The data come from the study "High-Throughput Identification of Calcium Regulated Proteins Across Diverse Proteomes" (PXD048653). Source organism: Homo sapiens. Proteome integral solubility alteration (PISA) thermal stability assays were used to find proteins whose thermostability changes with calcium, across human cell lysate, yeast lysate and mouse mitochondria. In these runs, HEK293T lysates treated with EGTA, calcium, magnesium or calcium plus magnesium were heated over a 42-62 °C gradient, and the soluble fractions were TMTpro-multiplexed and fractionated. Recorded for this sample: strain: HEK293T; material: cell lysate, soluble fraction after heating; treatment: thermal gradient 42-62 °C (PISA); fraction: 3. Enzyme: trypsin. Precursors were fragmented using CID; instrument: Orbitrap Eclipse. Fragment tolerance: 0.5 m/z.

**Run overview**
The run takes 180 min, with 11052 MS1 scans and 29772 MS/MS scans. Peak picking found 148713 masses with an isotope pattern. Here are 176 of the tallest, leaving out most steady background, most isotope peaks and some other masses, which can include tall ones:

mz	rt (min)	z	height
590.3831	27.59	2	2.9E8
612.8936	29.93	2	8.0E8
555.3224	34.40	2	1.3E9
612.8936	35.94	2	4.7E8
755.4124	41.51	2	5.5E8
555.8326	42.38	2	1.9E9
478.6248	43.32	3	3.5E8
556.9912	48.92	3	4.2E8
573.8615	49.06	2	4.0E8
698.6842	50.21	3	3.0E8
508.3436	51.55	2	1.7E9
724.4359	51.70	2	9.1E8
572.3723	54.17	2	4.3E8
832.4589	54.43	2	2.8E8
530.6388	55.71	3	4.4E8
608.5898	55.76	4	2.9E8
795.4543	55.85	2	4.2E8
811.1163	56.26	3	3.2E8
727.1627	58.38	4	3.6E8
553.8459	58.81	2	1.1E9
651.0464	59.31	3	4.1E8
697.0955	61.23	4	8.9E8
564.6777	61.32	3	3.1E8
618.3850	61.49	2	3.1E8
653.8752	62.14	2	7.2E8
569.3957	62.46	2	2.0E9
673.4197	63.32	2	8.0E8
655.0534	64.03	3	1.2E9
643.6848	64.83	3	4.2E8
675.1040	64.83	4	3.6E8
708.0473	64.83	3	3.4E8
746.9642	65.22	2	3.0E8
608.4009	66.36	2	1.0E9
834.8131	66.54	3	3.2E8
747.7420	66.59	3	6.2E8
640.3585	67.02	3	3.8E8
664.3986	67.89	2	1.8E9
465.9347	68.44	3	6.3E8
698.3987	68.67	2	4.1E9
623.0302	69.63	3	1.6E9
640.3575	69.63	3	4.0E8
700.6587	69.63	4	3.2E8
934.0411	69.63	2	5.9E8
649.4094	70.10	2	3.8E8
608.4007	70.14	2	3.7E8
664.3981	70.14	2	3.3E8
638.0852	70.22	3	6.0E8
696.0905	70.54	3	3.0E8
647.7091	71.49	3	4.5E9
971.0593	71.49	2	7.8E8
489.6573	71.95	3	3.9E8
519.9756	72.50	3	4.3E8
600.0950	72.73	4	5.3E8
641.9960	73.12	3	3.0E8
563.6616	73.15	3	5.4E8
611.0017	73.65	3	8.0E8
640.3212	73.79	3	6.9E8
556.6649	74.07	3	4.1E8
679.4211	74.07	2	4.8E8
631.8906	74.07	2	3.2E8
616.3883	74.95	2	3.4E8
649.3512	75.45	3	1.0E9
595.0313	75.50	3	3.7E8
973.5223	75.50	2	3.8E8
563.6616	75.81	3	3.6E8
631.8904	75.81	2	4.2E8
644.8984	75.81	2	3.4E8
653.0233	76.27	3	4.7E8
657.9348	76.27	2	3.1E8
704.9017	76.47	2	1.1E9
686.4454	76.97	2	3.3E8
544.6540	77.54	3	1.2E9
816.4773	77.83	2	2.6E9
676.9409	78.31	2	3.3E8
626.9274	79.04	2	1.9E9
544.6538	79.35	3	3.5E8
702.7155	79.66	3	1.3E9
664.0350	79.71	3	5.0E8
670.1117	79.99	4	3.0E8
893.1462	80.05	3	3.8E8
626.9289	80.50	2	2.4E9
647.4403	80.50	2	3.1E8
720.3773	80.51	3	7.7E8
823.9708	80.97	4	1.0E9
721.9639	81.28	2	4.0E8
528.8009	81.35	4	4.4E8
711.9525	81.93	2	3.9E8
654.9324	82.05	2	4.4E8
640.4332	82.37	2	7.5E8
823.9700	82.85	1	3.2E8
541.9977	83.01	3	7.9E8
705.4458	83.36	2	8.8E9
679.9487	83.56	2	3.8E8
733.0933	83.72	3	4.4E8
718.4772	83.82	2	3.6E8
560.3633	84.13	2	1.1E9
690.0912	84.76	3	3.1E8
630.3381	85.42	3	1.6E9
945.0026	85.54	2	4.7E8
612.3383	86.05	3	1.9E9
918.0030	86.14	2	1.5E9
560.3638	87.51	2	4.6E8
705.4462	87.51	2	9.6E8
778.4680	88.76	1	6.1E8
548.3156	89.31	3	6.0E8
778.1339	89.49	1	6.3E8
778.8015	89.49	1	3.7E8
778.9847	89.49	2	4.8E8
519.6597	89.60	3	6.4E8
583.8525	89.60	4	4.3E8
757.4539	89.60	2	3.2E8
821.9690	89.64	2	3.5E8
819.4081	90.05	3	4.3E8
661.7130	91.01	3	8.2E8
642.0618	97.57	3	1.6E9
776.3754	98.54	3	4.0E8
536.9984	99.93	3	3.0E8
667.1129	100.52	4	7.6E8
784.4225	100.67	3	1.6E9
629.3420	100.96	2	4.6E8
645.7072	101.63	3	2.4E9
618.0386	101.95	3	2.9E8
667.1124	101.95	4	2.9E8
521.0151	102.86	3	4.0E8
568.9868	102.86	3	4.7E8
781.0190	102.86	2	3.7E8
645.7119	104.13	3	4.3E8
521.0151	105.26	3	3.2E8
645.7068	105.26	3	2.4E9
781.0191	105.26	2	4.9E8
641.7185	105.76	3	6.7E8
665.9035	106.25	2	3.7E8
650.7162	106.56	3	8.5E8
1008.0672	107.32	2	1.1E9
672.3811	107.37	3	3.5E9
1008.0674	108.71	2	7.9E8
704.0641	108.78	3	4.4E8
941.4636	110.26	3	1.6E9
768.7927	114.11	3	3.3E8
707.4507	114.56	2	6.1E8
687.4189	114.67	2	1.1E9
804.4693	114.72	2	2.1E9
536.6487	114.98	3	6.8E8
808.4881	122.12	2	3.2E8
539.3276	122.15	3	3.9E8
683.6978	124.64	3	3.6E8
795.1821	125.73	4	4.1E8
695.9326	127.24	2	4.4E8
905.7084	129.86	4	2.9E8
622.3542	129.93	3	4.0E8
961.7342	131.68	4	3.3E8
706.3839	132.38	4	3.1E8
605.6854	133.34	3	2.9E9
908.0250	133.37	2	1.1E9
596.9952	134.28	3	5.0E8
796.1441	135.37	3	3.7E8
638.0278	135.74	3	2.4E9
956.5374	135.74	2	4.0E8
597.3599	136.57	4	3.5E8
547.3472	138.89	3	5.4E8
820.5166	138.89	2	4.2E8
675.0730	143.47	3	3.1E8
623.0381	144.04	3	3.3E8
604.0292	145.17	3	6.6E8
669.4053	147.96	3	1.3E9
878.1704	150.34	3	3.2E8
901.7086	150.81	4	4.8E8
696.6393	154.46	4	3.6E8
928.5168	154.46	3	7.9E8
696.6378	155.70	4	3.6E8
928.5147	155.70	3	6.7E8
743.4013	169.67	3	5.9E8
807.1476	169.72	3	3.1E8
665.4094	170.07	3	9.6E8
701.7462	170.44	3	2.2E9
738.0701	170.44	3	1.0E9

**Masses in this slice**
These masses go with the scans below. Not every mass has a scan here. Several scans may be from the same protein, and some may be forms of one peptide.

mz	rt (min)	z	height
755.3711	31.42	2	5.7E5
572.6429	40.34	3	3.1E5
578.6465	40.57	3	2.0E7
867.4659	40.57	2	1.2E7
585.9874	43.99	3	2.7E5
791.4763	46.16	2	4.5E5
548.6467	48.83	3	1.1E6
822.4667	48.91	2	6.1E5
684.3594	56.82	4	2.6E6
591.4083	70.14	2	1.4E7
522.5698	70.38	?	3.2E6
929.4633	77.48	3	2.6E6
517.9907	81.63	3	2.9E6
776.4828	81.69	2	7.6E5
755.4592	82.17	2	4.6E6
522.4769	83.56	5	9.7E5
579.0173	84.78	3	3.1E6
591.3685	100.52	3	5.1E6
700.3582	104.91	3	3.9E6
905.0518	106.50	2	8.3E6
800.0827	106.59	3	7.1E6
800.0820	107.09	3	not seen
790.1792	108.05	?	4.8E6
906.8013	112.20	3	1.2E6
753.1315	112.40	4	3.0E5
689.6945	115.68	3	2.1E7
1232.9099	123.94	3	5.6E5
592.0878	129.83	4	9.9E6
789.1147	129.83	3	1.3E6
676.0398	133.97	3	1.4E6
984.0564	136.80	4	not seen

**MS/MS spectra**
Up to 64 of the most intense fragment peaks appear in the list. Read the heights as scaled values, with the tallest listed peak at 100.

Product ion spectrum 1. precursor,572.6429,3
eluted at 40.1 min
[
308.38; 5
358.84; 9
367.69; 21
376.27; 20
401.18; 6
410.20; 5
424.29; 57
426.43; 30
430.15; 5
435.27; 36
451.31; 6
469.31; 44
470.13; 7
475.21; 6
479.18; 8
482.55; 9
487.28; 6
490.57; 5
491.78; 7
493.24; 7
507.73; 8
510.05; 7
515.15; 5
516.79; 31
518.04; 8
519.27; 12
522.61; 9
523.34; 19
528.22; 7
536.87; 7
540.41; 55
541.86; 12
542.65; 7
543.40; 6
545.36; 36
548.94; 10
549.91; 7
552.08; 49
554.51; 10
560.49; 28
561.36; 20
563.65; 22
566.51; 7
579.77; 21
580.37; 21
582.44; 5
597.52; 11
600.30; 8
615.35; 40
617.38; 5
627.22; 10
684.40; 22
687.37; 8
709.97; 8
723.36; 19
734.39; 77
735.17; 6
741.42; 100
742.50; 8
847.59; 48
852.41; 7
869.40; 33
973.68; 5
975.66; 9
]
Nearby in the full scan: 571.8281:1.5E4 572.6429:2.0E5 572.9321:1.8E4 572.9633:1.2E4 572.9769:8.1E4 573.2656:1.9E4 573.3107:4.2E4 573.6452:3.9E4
Peaks accounted for: -
Leading candidate: no confident match

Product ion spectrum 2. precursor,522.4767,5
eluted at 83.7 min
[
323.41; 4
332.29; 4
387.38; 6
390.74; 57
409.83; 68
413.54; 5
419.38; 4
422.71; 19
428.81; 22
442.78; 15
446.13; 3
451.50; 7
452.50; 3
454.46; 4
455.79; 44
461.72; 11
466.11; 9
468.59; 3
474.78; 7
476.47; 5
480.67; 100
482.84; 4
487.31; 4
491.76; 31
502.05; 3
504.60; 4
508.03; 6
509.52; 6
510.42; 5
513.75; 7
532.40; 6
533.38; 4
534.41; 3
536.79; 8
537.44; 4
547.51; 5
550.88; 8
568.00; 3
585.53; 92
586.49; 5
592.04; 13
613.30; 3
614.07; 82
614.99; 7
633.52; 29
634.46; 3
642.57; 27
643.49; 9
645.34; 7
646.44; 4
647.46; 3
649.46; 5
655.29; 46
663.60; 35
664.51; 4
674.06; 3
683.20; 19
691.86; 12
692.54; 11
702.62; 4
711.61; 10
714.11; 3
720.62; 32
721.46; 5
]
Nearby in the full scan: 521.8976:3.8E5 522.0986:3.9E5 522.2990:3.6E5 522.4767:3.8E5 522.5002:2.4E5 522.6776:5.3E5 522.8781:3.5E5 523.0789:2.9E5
Peaks accounted for:
585.53  y9++
614.07  y10++
663.60  y11++
592.04  b11++
642.57  b12++
691.86  b13++
720.62  b14++
633.52  b12-H2O++
711.61  b14-H2O++
Leading candidate: GQHVPGSPFQFTVGPLGEGGAHK(+304.21) (99%)

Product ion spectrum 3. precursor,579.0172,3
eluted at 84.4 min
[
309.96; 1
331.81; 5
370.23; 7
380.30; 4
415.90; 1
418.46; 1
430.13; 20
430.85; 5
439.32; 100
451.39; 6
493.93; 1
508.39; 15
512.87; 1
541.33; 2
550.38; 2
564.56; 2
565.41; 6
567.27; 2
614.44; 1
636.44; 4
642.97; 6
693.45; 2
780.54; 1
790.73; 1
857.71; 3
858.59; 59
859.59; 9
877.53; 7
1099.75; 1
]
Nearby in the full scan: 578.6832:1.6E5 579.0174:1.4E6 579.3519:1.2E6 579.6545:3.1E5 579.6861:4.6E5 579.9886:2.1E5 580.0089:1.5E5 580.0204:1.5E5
Peaks accounted for:
451.39  y1+
508.39  y2+
636.44  y3+
693.45  y4+
780.54  y5+
877.53  y6+
439.32  y6++
565.41  b2+
331.81  b3++
380.30  b4++
858.59  b5+
430.13  b5++
1099.75  b8+
642.97  b10++
859.59  b5+ iso1
Leading candidate: (+304.21)-LFPPVPSGQGK(+304.21) (99%)

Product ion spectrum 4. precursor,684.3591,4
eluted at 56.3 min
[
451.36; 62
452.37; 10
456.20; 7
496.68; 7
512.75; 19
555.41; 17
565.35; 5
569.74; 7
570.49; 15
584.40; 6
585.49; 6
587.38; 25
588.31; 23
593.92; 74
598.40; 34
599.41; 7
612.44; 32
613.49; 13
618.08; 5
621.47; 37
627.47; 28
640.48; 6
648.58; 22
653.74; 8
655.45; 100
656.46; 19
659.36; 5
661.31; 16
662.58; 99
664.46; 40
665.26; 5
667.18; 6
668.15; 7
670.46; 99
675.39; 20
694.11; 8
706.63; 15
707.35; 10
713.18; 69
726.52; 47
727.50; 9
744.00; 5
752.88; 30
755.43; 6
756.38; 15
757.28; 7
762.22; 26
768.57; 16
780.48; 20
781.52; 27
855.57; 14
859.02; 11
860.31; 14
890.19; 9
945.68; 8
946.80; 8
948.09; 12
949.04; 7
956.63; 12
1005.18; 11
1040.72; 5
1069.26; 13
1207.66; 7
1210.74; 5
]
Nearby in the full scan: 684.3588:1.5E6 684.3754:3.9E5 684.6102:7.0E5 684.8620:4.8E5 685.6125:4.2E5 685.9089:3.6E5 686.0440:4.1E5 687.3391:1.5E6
Peaks accounted for:
451.36  y1+
598.40  y2+
655.45  y3+
726.52  y4+
855.57  y5+
956.63  y6+
706.63  y10++
662.58  b8++
512.75  b10+++
890.19  b12++
627.47  b13+++
1005.18  b14++
1040.72  b15++
1069.26  b16++
713.18  b16+++
762.22  b17+++
555.41  b11+++ or y12+++
593.92  b7++ or b12+++
670.46  b14+++ or b3-H2O+
768.57  b10++ or b4-NH3+
452.37  y1+ iso1
599.41  y2+ iso1
656.46  y3+ iso1
727.50  y4+ iso1
Leading candidate: (+304.21)-RLNPTWNHPDQDTEAGFK(+304.21) (99%)

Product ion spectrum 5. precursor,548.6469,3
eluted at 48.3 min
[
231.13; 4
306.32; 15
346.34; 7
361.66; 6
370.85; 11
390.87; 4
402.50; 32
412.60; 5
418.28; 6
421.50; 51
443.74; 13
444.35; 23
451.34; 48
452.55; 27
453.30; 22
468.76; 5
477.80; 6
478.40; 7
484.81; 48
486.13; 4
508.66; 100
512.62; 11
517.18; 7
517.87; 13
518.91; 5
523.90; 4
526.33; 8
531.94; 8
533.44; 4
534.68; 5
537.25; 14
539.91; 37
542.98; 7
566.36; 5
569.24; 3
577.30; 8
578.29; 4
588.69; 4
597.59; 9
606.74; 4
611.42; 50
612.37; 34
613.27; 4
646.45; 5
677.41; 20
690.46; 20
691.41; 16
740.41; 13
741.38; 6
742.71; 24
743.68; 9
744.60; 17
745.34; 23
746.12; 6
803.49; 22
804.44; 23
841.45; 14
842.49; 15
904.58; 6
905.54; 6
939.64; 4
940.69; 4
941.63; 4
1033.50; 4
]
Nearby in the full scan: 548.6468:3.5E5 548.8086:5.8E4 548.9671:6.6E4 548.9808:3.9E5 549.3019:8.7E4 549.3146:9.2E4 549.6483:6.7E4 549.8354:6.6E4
Peaks accounted for:
451.34  y1+
611.42  y2+
306.32  y2++
740.41  y3+
370.85  y3++
841.45  y4+
421.50  y4++
477.80  y5++
577.30  b3+
690.46  b4+
803.49  b5+
402.50  b5++
904.58  b6+
1033.50  b7+
597.59  b8++
443.74  b6-H2O++
741.38  y3+ iso1
Leading candidate: (+304.21)-ASNIITEC(+57.02)K(+304.21) (99%)

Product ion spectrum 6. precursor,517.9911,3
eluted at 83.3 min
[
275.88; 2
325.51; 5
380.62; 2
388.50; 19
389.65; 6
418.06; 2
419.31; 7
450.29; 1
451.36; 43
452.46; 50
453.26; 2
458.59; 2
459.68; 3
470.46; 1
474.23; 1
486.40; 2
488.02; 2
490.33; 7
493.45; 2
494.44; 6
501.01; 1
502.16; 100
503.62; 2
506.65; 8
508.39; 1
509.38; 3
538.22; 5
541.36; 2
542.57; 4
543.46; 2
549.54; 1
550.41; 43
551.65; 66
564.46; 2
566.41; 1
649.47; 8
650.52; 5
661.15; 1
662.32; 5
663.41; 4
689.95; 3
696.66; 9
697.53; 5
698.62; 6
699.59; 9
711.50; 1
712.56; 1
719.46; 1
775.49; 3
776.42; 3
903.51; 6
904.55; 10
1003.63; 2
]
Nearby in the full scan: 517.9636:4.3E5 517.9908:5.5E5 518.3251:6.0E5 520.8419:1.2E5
Peaks accounted for:
451.36  y1+
550.41  y2+
649.47  y3+
662.32  b3+
775.49  b4+
388.50  b4++
903.51  b5+
452.46  b5++
502.16  b6++
551.65  b7++
Leading candidate: (+304.21)-IDELQVVK(+304.21) (99%)

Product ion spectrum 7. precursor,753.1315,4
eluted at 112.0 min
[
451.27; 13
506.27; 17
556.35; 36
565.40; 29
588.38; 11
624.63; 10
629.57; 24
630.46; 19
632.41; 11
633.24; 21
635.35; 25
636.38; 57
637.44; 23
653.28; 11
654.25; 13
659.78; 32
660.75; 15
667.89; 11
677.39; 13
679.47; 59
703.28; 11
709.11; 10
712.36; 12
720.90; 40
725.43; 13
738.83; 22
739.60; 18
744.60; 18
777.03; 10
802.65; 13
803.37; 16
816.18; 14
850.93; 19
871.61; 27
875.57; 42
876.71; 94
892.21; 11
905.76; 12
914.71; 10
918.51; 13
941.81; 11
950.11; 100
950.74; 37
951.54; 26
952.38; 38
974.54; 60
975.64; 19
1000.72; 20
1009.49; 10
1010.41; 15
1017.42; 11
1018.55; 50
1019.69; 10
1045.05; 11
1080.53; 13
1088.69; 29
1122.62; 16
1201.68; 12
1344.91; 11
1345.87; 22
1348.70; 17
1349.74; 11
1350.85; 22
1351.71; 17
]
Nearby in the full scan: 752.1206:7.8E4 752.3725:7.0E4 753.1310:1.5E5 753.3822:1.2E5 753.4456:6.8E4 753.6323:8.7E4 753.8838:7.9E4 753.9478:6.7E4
Peaks accounted for: -
Leading candidate: none found

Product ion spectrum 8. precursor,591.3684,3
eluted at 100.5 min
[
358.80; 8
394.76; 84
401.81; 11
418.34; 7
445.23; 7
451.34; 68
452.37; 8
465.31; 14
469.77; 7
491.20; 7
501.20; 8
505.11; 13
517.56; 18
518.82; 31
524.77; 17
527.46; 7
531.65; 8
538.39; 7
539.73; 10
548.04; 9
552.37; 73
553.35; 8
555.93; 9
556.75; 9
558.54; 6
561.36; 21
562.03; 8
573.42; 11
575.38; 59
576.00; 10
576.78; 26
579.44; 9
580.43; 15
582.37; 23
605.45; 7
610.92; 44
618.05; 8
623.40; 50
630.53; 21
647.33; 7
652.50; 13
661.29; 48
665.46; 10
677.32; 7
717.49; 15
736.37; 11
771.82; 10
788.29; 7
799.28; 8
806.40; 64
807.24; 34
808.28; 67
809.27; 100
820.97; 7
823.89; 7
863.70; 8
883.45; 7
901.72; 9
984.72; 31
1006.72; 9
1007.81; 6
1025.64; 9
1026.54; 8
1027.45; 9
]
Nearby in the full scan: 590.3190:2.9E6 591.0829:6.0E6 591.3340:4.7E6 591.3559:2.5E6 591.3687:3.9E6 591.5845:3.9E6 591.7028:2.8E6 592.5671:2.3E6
Peaks accounted for:
451.34  y3+
552.37  y4+
623.40  y5+
736.37  y6+
677.32  y9++
518.82  b4++
575.38  b5++
610.92  b6++
661.29  b7++
605.45  y5-H2O+
652.50  b7-H2O++
452.37  y3+ iso1
553.35  y4+ iso1
Leading candidate: (+304.21)-DK(+304.21)ALLATLYR (99%)

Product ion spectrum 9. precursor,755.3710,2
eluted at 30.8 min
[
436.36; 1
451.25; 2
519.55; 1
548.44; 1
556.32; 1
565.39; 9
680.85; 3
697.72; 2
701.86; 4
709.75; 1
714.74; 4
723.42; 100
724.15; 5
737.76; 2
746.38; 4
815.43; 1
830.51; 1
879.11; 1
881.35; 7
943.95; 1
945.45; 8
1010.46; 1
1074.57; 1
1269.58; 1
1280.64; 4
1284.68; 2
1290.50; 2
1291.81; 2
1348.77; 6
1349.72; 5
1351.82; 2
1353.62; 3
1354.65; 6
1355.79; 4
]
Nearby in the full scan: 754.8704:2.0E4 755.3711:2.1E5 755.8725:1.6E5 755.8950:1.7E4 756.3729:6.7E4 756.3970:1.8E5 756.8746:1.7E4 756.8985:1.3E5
Peaks accounted for:
565.39  y2+
436.36  b1+
945.45  b5+
746.38  parent-H2O++
Leading candidate: (+304.21)-MSC(+57.02)M(+15.99)DNK(+304.21) (85%)

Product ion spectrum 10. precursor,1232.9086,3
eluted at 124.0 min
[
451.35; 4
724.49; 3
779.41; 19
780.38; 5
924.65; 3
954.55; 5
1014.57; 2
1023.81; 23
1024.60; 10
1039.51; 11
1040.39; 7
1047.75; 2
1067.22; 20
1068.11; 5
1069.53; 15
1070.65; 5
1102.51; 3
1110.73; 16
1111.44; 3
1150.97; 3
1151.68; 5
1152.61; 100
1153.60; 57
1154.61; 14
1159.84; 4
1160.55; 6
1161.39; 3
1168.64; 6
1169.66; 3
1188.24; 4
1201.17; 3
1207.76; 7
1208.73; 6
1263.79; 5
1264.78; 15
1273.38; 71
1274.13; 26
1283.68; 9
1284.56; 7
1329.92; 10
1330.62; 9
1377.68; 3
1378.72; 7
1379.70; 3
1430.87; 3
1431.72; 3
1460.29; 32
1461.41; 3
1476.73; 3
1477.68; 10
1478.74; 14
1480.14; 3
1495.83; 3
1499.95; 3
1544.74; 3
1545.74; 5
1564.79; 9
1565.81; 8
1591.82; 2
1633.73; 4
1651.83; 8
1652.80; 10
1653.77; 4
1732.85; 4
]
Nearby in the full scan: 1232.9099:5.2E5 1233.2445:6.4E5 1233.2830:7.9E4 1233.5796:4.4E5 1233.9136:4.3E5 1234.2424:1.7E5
Peaks accounted for:
451.35  y1+
724.49  y3+
954.55  y5+
1069.53  y6+
1168.64  y7+
1283.68  y8+
1544.74  y10+
1732.85  y12+
924.65  y13++
1023.81  y15++
1067.22  y16++
1110.73  y17++
1273.38  y20++
1329.92  y21++
779.41  b4+
1039.51  b6+
1152.61  b7+
1378.72  b9+
1477.68  b10+
1564.79  b11+
1651.83  b12+
1207.76  b19++
1014.57  y15-H2O++
1633.73  b12-H2O+
780.38  b4+ iso1
1040.39  b6+ iso1
1070.65  y6+ iso1
1153.60  b7+ iso1
1169.66  y7+ iso1
1284.56  y8+ iso1
1379.70  b9+ iso1
1565.81  b11+ iso1
Leading candidate: (+304.21)-NC(+57.02)EAPYIPEVSSPTDTSNFDVDDDC(+57.02)LK(+304.21) (99%)

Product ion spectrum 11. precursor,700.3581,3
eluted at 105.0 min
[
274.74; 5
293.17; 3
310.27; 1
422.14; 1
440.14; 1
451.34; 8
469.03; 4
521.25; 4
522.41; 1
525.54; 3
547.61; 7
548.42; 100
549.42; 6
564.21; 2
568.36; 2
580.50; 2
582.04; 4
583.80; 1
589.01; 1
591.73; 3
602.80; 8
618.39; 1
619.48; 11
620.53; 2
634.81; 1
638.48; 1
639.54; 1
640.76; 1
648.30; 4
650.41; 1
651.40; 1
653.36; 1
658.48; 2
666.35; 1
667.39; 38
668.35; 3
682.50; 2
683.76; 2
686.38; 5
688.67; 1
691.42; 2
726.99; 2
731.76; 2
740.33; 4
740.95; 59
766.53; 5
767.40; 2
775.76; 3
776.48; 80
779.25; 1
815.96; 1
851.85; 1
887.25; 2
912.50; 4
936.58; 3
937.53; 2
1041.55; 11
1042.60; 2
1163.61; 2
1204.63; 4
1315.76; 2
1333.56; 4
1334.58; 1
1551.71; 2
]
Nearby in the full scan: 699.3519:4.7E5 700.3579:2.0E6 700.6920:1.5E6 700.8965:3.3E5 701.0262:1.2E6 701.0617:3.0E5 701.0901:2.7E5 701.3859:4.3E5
Peaks accounted for:
451.34  y1+
548.42  y2+
274.74  y2++
619.48  y3+
766.53  y4+
686.38  b2+
912.50  b4+
1041.55  b5+
1204.63  b6+
602.80  b6++
1333.56  b7+
667.39  b7++
740.95  b8++
1551.71  b9+
776.48  b9++
549.42  y2+ iso1
620.53  y3+ iso1
1042.60  b5+ iso1
1334.58  b7+ iso1
Leading candidate: (+304.21)-W(+31.99)YPEEYEFAPK(+304.21) (90%)

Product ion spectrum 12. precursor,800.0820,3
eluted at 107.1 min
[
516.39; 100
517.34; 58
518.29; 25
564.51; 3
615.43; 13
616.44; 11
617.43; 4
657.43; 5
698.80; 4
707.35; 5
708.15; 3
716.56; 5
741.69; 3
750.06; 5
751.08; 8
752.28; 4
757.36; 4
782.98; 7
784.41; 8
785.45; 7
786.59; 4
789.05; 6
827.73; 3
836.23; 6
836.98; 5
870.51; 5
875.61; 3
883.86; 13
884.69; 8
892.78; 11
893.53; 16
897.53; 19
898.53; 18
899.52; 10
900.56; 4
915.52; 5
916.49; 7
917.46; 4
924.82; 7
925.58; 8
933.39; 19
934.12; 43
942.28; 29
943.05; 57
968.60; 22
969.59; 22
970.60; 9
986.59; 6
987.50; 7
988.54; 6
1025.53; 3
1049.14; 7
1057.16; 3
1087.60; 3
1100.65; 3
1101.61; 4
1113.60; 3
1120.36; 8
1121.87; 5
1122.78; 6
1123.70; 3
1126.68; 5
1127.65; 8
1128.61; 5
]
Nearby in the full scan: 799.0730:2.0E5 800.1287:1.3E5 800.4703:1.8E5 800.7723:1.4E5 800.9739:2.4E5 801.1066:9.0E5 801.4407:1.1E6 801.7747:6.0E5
Peaks accounted for:
516.39  y4+
615.43  y5+
987.50  y9+
1101.61  y10+
784.41  b5+
897.53  b6+
968.60  b7+
1025.53  b8+
1126.68  b9+
892.78  b16++
942.28  b17++
933.39  y18++ or b17-H2O++
Leading candidate: (+304.21)-ATGSYIAGTNGNSN(+0.98)GLVPMLR (40%); else (+304.21)-ATGSYIAGTN(+0.98)GNSNGLVPMLR (40%); else (+304.21)-ATGSYIAGTNGN(+0.98)SNGLVPMLR (10%)
The fragments leave the site open.

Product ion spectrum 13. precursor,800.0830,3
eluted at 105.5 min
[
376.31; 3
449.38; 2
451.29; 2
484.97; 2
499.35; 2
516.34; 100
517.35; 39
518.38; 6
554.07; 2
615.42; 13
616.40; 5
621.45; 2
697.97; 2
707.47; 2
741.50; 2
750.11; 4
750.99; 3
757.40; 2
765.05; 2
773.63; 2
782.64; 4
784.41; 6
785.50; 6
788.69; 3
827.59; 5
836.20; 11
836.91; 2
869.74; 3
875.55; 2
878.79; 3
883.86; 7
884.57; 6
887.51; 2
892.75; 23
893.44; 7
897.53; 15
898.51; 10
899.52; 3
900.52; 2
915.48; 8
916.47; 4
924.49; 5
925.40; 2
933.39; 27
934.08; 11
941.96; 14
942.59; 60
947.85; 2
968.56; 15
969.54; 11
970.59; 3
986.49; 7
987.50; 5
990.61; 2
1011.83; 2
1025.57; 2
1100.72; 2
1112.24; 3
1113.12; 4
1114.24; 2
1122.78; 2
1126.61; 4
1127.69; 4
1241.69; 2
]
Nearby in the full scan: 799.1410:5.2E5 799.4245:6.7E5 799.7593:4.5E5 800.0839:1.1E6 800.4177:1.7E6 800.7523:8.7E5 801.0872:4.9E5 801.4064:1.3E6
Peaks accounted for:
516.34  y4+
615.42  y5+
986.49  y9+
1100.72  y10+
376.31  b1+
784.41  b5+
897.53  b6+
968.56  b7+
1025.57  b8+
1126.61  b9+
1241.69  b10+
836.20  b15++
892.75  b16++
941.96  b17++
499.35  y4-NH3+
933.39  y18++ or b17-H2O++
517.35  y4+ iso1
616.40  y5+ iso1
898.51  b6+ iso1
987.50  y9+ iso1
Leading candidate: (+304.21)-ATGSYIAGTN(+0.98)GNSNGLVPMLR (75%); else (+304.21)-ATGSYIAGTNGNSN(+0.98)GLVPMLR (20%)
The fragments leave the site open.

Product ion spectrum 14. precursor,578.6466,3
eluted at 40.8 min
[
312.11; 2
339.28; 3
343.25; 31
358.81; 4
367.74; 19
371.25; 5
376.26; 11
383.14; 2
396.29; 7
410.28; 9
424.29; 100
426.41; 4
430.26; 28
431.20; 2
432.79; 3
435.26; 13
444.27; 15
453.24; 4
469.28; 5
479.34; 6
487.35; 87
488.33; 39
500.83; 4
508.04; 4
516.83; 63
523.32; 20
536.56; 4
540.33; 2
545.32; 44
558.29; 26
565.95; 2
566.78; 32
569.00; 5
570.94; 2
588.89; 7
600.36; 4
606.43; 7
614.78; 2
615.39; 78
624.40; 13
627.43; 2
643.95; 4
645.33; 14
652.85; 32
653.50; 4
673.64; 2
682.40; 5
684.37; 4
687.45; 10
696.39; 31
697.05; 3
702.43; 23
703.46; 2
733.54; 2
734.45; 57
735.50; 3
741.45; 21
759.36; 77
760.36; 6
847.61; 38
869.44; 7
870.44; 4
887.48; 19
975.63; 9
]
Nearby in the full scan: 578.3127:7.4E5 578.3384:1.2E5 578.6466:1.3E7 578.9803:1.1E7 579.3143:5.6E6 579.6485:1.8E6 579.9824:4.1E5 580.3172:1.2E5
Peaks accounted for:
343.25  y3+
430.26  y4+
487.35  y5+
558.29  y6+
645.33  y7+
702.43  y8+
759.36  y9+
887.48  y10+
444.27  y10++
500.83  y11++
606.43  y14++
376.26  b1+
523.32  b2+
734.45  b5+
367.74  b5++
847.61  b6+
975.63  b7+
516.83  b8++
545.32  b9++
588.89  b10++
624.40  b11++
652.85  b12++
696.39  b13++
469.28  y5-H2O+
540.33  y6-H2O+
684.37  y8-H2O+
869.44  y10-H2O+
435.26  y10-H2O++
615.39  b11-H2O++
687.45  b13-H2O++
431.20  y4+ iso1
488.33  y5+ iso1
703.46  y8+ iso1
735.50  b5+ iso1
760.36  y9+ iso1
Leading candidate: (+304.21)-AFGPGLQGGSAGSPAR (99%)

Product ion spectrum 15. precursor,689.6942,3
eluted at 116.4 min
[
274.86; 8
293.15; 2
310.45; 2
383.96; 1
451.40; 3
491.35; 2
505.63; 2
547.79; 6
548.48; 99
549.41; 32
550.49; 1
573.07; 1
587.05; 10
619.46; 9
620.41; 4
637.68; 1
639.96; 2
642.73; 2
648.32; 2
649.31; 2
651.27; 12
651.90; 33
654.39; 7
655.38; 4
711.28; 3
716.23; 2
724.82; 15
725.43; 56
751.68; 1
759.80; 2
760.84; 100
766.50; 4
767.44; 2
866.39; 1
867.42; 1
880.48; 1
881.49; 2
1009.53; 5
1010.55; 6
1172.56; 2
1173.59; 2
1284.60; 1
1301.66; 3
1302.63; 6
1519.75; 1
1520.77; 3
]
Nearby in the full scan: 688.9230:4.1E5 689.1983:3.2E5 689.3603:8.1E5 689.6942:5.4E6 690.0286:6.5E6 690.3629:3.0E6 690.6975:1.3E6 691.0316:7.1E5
Compared with scan 11, the neutral mass is about 31.99 Da lighter. Recurring here: scan 11's y1+, y2+, y2++, y3+ and y4+. Moved by the same mass, divided by the ion's charge: scan 11's b2+ to 654.39, b4+ to 880.48, b5+ to 1009.53, b6+ to 1172.56, b6++ to 587.05.
Peaks accounted for:
451.40  y1+
548.48  y2+
274.86  y2++
619.46  y3+
766.50  y4+
491.35  b1+
654.39  b2+
880.48  b4+
1009.53  b5+
505.63  b5++
1172.56  b6+
587.05  b6++
1301.66  b7+
651.27  b7++
724.82  b8++
1519.75  b9+
760.84  b9++
549.41  y2+ iso1
620.41  y3+ iso1
655.38  b2+ iso1
767.44  y4+ iso1
Leading candidate: (+304.21)-WYPEEYEFAPK(+304.21) (99%)

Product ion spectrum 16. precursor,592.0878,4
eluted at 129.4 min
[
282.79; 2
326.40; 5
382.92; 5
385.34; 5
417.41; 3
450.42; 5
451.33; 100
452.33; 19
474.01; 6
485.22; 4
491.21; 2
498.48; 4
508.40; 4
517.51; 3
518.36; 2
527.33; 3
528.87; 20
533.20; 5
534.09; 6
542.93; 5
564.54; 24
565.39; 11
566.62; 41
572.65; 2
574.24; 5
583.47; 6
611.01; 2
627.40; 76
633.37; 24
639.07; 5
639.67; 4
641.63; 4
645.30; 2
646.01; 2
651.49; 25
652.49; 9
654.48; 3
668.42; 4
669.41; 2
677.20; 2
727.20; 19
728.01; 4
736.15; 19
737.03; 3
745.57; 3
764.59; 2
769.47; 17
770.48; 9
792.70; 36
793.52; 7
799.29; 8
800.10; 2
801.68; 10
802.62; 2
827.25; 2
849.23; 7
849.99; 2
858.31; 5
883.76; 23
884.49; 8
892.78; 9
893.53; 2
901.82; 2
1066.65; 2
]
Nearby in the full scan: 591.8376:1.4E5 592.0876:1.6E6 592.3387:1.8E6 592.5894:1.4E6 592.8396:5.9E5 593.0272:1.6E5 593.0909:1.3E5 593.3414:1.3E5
Peaks accounted for:
451.33  y1+
651.49  y3+
764.59  y4+
641.63  y9++
799.29  y12++
668.42  b3+
769.47  b4+
801.68  b12++
1066.65  b7-H2O+
736.15  b11-H2O++
792.70  b12-H2O++
892.78  b14-H2O++
564.54  y2+ or y7++
452.33  y1+ iso1
652.49  y3+ iso1
669.41  b3+ iso1
770.48  b4+ iso1
Leading candidate: (+304.21)-VTYTPM(+15.99)APGSYLISIK(+304.21) (99%)

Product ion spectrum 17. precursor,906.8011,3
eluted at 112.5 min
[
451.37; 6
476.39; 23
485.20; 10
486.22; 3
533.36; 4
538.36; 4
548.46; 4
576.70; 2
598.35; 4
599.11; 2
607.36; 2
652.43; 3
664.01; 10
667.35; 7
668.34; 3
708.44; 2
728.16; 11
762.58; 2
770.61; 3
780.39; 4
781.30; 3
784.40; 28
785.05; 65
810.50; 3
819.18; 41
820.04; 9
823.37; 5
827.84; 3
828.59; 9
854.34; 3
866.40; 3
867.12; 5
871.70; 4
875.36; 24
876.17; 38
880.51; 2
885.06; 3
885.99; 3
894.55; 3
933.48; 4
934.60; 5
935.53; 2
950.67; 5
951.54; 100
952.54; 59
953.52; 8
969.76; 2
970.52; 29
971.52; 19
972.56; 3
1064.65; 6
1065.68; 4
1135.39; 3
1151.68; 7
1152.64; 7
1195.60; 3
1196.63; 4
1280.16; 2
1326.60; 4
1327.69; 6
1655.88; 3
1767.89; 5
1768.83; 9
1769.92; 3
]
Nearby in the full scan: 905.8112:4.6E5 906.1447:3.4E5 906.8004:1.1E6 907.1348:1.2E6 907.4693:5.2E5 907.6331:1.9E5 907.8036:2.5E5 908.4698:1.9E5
Peaks accounted for:
451.37  y1+
538.36  y2+
652.43  y3+
951.54  y6+
476.39  y6++
1064.65  y7+
1151.68  y8+
762.58  y11++
607.36  b3+
708.44  b4+
823.37  b5+
970.52  b6+
1195.60  b8+
1326.60  b9+
664.01  b9++
728.16  b10++
784.40  b11++
1767.89  b13+
934.60  y6-NH3+
819.18  b12-H2O++
875.36  y13++ or b13-H2O++
935.53  y6-NH3+ iso1
952.54  y6+ iso1
971.52  b6+ iso1
1065.68  y7+ iso1
Leading candidate: (+304.21)-NTSTDFPQMQLSLPSDNSK(+304.21) (99%)

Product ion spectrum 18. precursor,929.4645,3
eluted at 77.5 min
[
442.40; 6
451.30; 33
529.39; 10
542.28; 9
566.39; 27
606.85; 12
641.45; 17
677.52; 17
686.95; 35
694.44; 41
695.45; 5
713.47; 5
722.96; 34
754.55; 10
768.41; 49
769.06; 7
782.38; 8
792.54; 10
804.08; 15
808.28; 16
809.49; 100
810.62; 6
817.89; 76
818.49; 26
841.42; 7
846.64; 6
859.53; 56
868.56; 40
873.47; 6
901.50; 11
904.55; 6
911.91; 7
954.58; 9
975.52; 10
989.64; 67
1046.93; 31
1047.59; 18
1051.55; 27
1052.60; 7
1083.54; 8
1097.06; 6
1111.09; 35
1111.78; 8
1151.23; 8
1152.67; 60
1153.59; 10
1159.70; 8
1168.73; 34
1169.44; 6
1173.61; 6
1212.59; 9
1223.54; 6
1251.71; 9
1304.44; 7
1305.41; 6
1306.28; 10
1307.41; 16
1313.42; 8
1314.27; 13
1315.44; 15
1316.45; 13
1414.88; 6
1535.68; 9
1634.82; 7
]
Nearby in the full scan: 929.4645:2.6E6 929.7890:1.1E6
Peaks accounted for:
451.30  y1+
566.39  y2+
694.44  y3+
809.49  y4+
1051.55  y6+
1152.67  y7+
1251.71  y8+
1414.88  y9+
442.40  b1+
529.39  b2+
713.47  b4+
841.42  b6+
954.58  b7+
1083.54  b8+
542.28  b8++
1212.59  b9+
606.85  b9++
686.95  b10++
1535.68  b11+
768.41  b11++
1634.82  b12+
817.89  b12++
868.56  b13++
989.64  b15++
1046.93  b16++
1111.09  b17++
1168.73  b18++
792.54  y4-NH3+
904.55  y5-H2O+
859.53  b13-H2O++
1159.70  b18-H2O++
810.62  y4+ iso1
1052.60  y6+ iso1
1153.59  y7+ iso1
Leading candidate: (+304.21)-HSPSGALEEC(+57.02)YVTEIDQDK(+304.21) (99%)

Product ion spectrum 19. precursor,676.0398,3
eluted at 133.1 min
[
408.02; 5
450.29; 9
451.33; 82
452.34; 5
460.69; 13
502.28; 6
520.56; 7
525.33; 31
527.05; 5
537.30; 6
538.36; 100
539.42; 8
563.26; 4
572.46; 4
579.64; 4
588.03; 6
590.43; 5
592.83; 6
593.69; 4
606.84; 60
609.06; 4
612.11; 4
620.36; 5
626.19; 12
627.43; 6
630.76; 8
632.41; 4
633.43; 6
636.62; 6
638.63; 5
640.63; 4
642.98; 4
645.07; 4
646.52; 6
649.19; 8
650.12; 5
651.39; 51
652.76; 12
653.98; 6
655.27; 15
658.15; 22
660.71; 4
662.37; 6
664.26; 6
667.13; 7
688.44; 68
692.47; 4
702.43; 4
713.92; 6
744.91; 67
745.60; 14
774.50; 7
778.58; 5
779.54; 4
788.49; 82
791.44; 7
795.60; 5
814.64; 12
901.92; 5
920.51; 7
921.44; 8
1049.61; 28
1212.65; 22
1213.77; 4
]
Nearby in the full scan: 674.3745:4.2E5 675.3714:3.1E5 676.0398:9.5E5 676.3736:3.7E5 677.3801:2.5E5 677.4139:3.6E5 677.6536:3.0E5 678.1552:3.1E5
Peaks accounted for:
451.33  y1+
538.36  y2+
651.39  y3+
814.64  y4+
662.37  b3+
791.44  b4+
920.51  b5+
460.69  b5++
1049.61  b6+
525.33  b6++
1212.65  b7+
606.84  b7++
688.44  b8++
744.91  b9++
788.49  b10++
633.43  y3-H2O+
452.34  y1+ iso1
539.42  y2+ iso1
1213.77  b7+ iso1
Leading candidate: (+304.21)-MLLEEEYYLSK(+304.21) (99%)

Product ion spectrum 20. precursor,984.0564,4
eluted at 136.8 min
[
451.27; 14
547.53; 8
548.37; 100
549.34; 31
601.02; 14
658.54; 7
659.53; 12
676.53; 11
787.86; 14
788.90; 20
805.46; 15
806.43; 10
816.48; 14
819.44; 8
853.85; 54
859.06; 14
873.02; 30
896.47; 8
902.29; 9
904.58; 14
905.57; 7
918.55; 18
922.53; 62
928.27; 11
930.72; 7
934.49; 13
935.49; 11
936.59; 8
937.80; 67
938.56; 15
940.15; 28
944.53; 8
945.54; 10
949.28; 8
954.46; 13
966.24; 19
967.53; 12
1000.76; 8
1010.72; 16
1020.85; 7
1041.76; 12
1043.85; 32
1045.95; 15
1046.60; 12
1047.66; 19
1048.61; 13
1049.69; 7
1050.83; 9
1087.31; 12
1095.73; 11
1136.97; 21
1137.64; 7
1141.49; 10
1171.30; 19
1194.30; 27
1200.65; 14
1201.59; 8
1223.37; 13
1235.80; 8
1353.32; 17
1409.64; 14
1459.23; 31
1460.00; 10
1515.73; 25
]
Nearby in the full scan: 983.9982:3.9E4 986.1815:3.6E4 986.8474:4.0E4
Peaks accounted for:
451.27  y1+
548.37  y2+
676.53  y3+
805.46  y4+
904.58  y5+
930.72  y20+++
819.44  b5+
918.55  b6+
1047.66  b7+
788.90  b9++
853.85  b10++
902.29  b11++
937.80  b12++
1050.83  b14++
1136.97  b16++
1194.30  b17++
1409.64  b21++
1459.23  b22++
1515.73  b23++
658.54  y3-H2O+
1041.76  b14-H2O++
549.34  y2+ iso1
806.43  y4+ iso1
905.57  y5+ iso1
1048.61  b7+ iso1
Leading candidate: (+304.21)-LNSSIVEPK(+304.21)EPAPETADGPYLVIVEQPK(+304.21) (99%)

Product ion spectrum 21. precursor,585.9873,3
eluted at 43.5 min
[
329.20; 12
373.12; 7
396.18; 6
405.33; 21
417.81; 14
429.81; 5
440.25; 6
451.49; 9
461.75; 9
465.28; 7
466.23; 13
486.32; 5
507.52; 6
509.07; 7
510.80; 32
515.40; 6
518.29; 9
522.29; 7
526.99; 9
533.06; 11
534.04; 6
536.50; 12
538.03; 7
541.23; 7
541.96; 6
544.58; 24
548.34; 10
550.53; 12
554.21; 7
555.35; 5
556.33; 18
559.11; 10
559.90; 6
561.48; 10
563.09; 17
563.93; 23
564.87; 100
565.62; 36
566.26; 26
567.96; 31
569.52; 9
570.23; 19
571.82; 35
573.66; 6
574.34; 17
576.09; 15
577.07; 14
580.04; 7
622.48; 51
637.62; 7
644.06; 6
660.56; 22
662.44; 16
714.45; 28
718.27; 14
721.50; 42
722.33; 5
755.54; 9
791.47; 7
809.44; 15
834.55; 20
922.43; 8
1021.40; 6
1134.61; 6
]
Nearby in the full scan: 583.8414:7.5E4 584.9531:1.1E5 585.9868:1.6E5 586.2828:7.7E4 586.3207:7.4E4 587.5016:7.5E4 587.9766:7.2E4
Peaks accounted for:
329.20  y3+
466.23  y4+
565.62  y5+
622.48  y6+
721.50  y7+
834.55  y8+
417.81  y8++
809.44  b5+
922.43  b6+
518.29  b7++
1134.61  b8+
567.96  b8++
714.45  b11++
559.11  b8-H2O++
405.33  a2+ or b5++
662.44  b4+ or y12++
722.33  y7+ iso1
Leading candidate: (+304.21)-AGN(+0.98)NM(+15.99)LLVGVHGPR (65%); else (+304.21)-AGNN(+0.98)M(+15.99)LLVGVHGPR (30%)
The fragments leave the site open.

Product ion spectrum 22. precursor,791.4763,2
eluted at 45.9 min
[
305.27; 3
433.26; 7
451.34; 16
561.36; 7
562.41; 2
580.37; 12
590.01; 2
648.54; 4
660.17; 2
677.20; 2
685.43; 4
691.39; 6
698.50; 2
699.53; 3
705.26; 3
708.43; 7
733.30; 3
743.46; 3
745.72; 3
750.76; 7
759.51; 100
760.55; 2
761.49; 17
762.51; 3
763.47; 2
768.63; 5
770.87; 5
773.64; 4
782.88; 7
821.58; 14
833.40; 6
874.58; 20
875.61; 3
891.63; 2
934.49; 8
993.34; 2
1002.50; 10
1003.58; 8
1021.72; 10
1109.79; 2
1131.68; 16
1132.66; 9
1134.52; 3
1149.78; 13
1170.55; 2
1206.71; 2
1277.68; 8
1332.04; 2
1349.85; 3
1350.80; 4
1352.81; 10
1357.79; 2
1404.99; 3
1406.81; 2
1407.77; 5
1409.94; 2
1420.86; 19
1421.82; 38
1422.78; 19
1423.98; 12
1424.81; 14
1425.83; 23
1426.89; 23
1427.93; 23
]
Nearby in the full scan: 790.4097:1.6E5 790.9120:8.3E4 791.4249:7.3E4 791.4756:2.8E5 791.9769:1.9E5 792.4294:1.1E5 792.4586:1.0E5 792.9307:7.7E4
Peaks accounted for:
451.34  y1+
580.37  y2+
708.43  y3+
821.58  y4+
934.49  y5+
1021.72  y6+
1149.78  y7+
561.36  b2+
648.54  b3+
761.49  b4+
874.58  b5+
1002.50  b6+
1131.68  b7+
691.39  y3-NH3+
743.46  b4-H2O+
762.51  b4+ iso1
875.61  b5+ iso1
Leading candidate: (+304.21)-QQSLLQEK(+304.21) (99%)

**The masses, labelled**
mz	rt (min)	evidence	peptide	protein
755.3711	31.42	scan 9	(+304.21)-MSC(+57.02)M(+15.99)DNK(+304.21)	FLNA
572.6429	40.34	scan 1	unknown	-
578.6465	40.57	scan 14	(+304.21)-AFGPGLQGGSAGSPAR	FLNA
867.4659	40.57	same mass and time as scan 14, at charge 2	(+304.21)-AFGPGLQGGSAGSPAR	FLNA
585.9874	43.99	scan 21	(+304.21)-AGN(+0.98)NM(+15.99)LLVGVHGPR (site uncertain)	FLNA
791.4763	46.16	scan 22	(+304.21)-QQSLLQEK(+304.21)	ERICH1
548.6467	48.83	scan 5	(+304.21)-ASNIITEC(+57.02)K(+304.21)	CDC42BPA
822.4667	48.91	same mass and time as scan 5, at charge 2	(+304.21)-ASNIITEC(+57.02)K(+304.21)	CDC42BPA
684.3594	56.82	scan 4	(+304.21)-RLNPTWNHPDQDTEAGFK(+304.21)	MYG1
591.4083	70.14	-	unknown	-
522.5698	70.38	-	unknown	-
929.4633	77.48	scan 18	(+304.21)-HSPSGALEEC(+57.02)YVTEIDQDK(+304.21)	FLNA
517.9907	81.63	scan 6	(+304.21)-IDELQVVK(+304.21)	UBR5
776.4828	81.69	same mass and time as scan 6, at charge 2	(+304.21)-IDELQVVK(+304.21)	UBR5
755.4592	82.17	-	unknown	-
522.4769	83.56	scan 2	GQHVPGSPFQFTVGPLGEGGAHK(+304.21)	FLNA (or a close relative)
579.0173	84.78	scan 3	(+304.21)-LFPPVPSGQGK(+304.21)	ERICH1
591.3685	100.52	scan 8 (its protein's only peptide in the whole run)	(+304.21)-DK(+304.21)ALLATLYR	UNC45B (rests on one peptide)
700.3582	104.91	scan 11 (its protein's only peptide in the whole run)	(+304.21)-W(+31.99)YPEEYEFAPK(+304.21)	REXO2 (rests on one peptide)
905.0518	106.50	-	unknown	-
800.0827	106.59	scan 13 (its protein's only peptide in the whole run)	(+304.21)-ATGSYIAGTN(+0.98)GNSNGLVPMLR (site uncertain)	RRM1 (rests on one peptide)
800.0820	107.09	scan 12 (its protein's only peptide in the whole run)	(+304.21)-ATGSYIAGTNGNSN(+0.98)GLVPMLR (site uncertain)	RRM1 (rests on one peptide)
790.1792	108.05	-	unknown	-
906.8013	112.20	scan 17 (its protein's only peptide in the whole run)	(+304.21)-NTSTDFPQMQLSLPSDNSK(+304.21)	DNA2 (rests on one peptide)
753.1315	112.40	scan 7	unknown	-
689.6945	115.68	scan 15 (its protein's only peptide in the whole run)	(+304.21)-WYPEEYEFAPK(+304.21)	REXO2 (rests on one peptide)
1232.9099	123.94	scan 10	(+304.21)-NC(+57.02)EAPYIPEVSSPTDTSNFDVDDDC(+57.02)LK(+304.21)	CDC42BPA
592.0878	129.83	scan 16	(+304.21)-VTYTPM(+15.99)APGSYLISIK(+304.21)	FLNA
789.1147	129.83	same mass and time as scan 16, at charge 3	(+304.21)-VTYTPM(+15.99)APGSYLISIK(+304.21)	FLNA
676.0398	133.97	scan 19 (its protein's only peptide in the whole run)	(+304.21)-MLLEEEYYLSK(+304.21)	MYSM1 (rests on one peptide)
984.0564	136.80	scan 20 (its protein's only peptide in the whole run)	(+304.21)-LNSSIVEPK(+304.21)EPAPETADGPYLVIVEQPK(+304.21)	NFKB2 (rests on one peptide)

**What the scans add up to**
- Scans 2, 9, 14, 16, 18 and 21: 6 peptides of Filamin-A (FLNA, P21333). These scans cover residues 1072-1087, 1400-1406, 2218-2240, 2369-2387, 2485-2500 and 2585-2598 of its 2647 residues. 1 of the peptides could also come from a close relative.
- Scans 3 and 22: 2 peptides of Glutamate-rich protein 1 (ERICH1, Q86X53). These scans cover residues 17-27 and 139-146 of its 443 residues.
- Scans 5 and 10: 2 peptides of Serine/threonine-protein kinase MRCK alpha (CDC42BPA, Q5VT25). These scans cover residues 353-379 and 905-913 of its 1732 residues.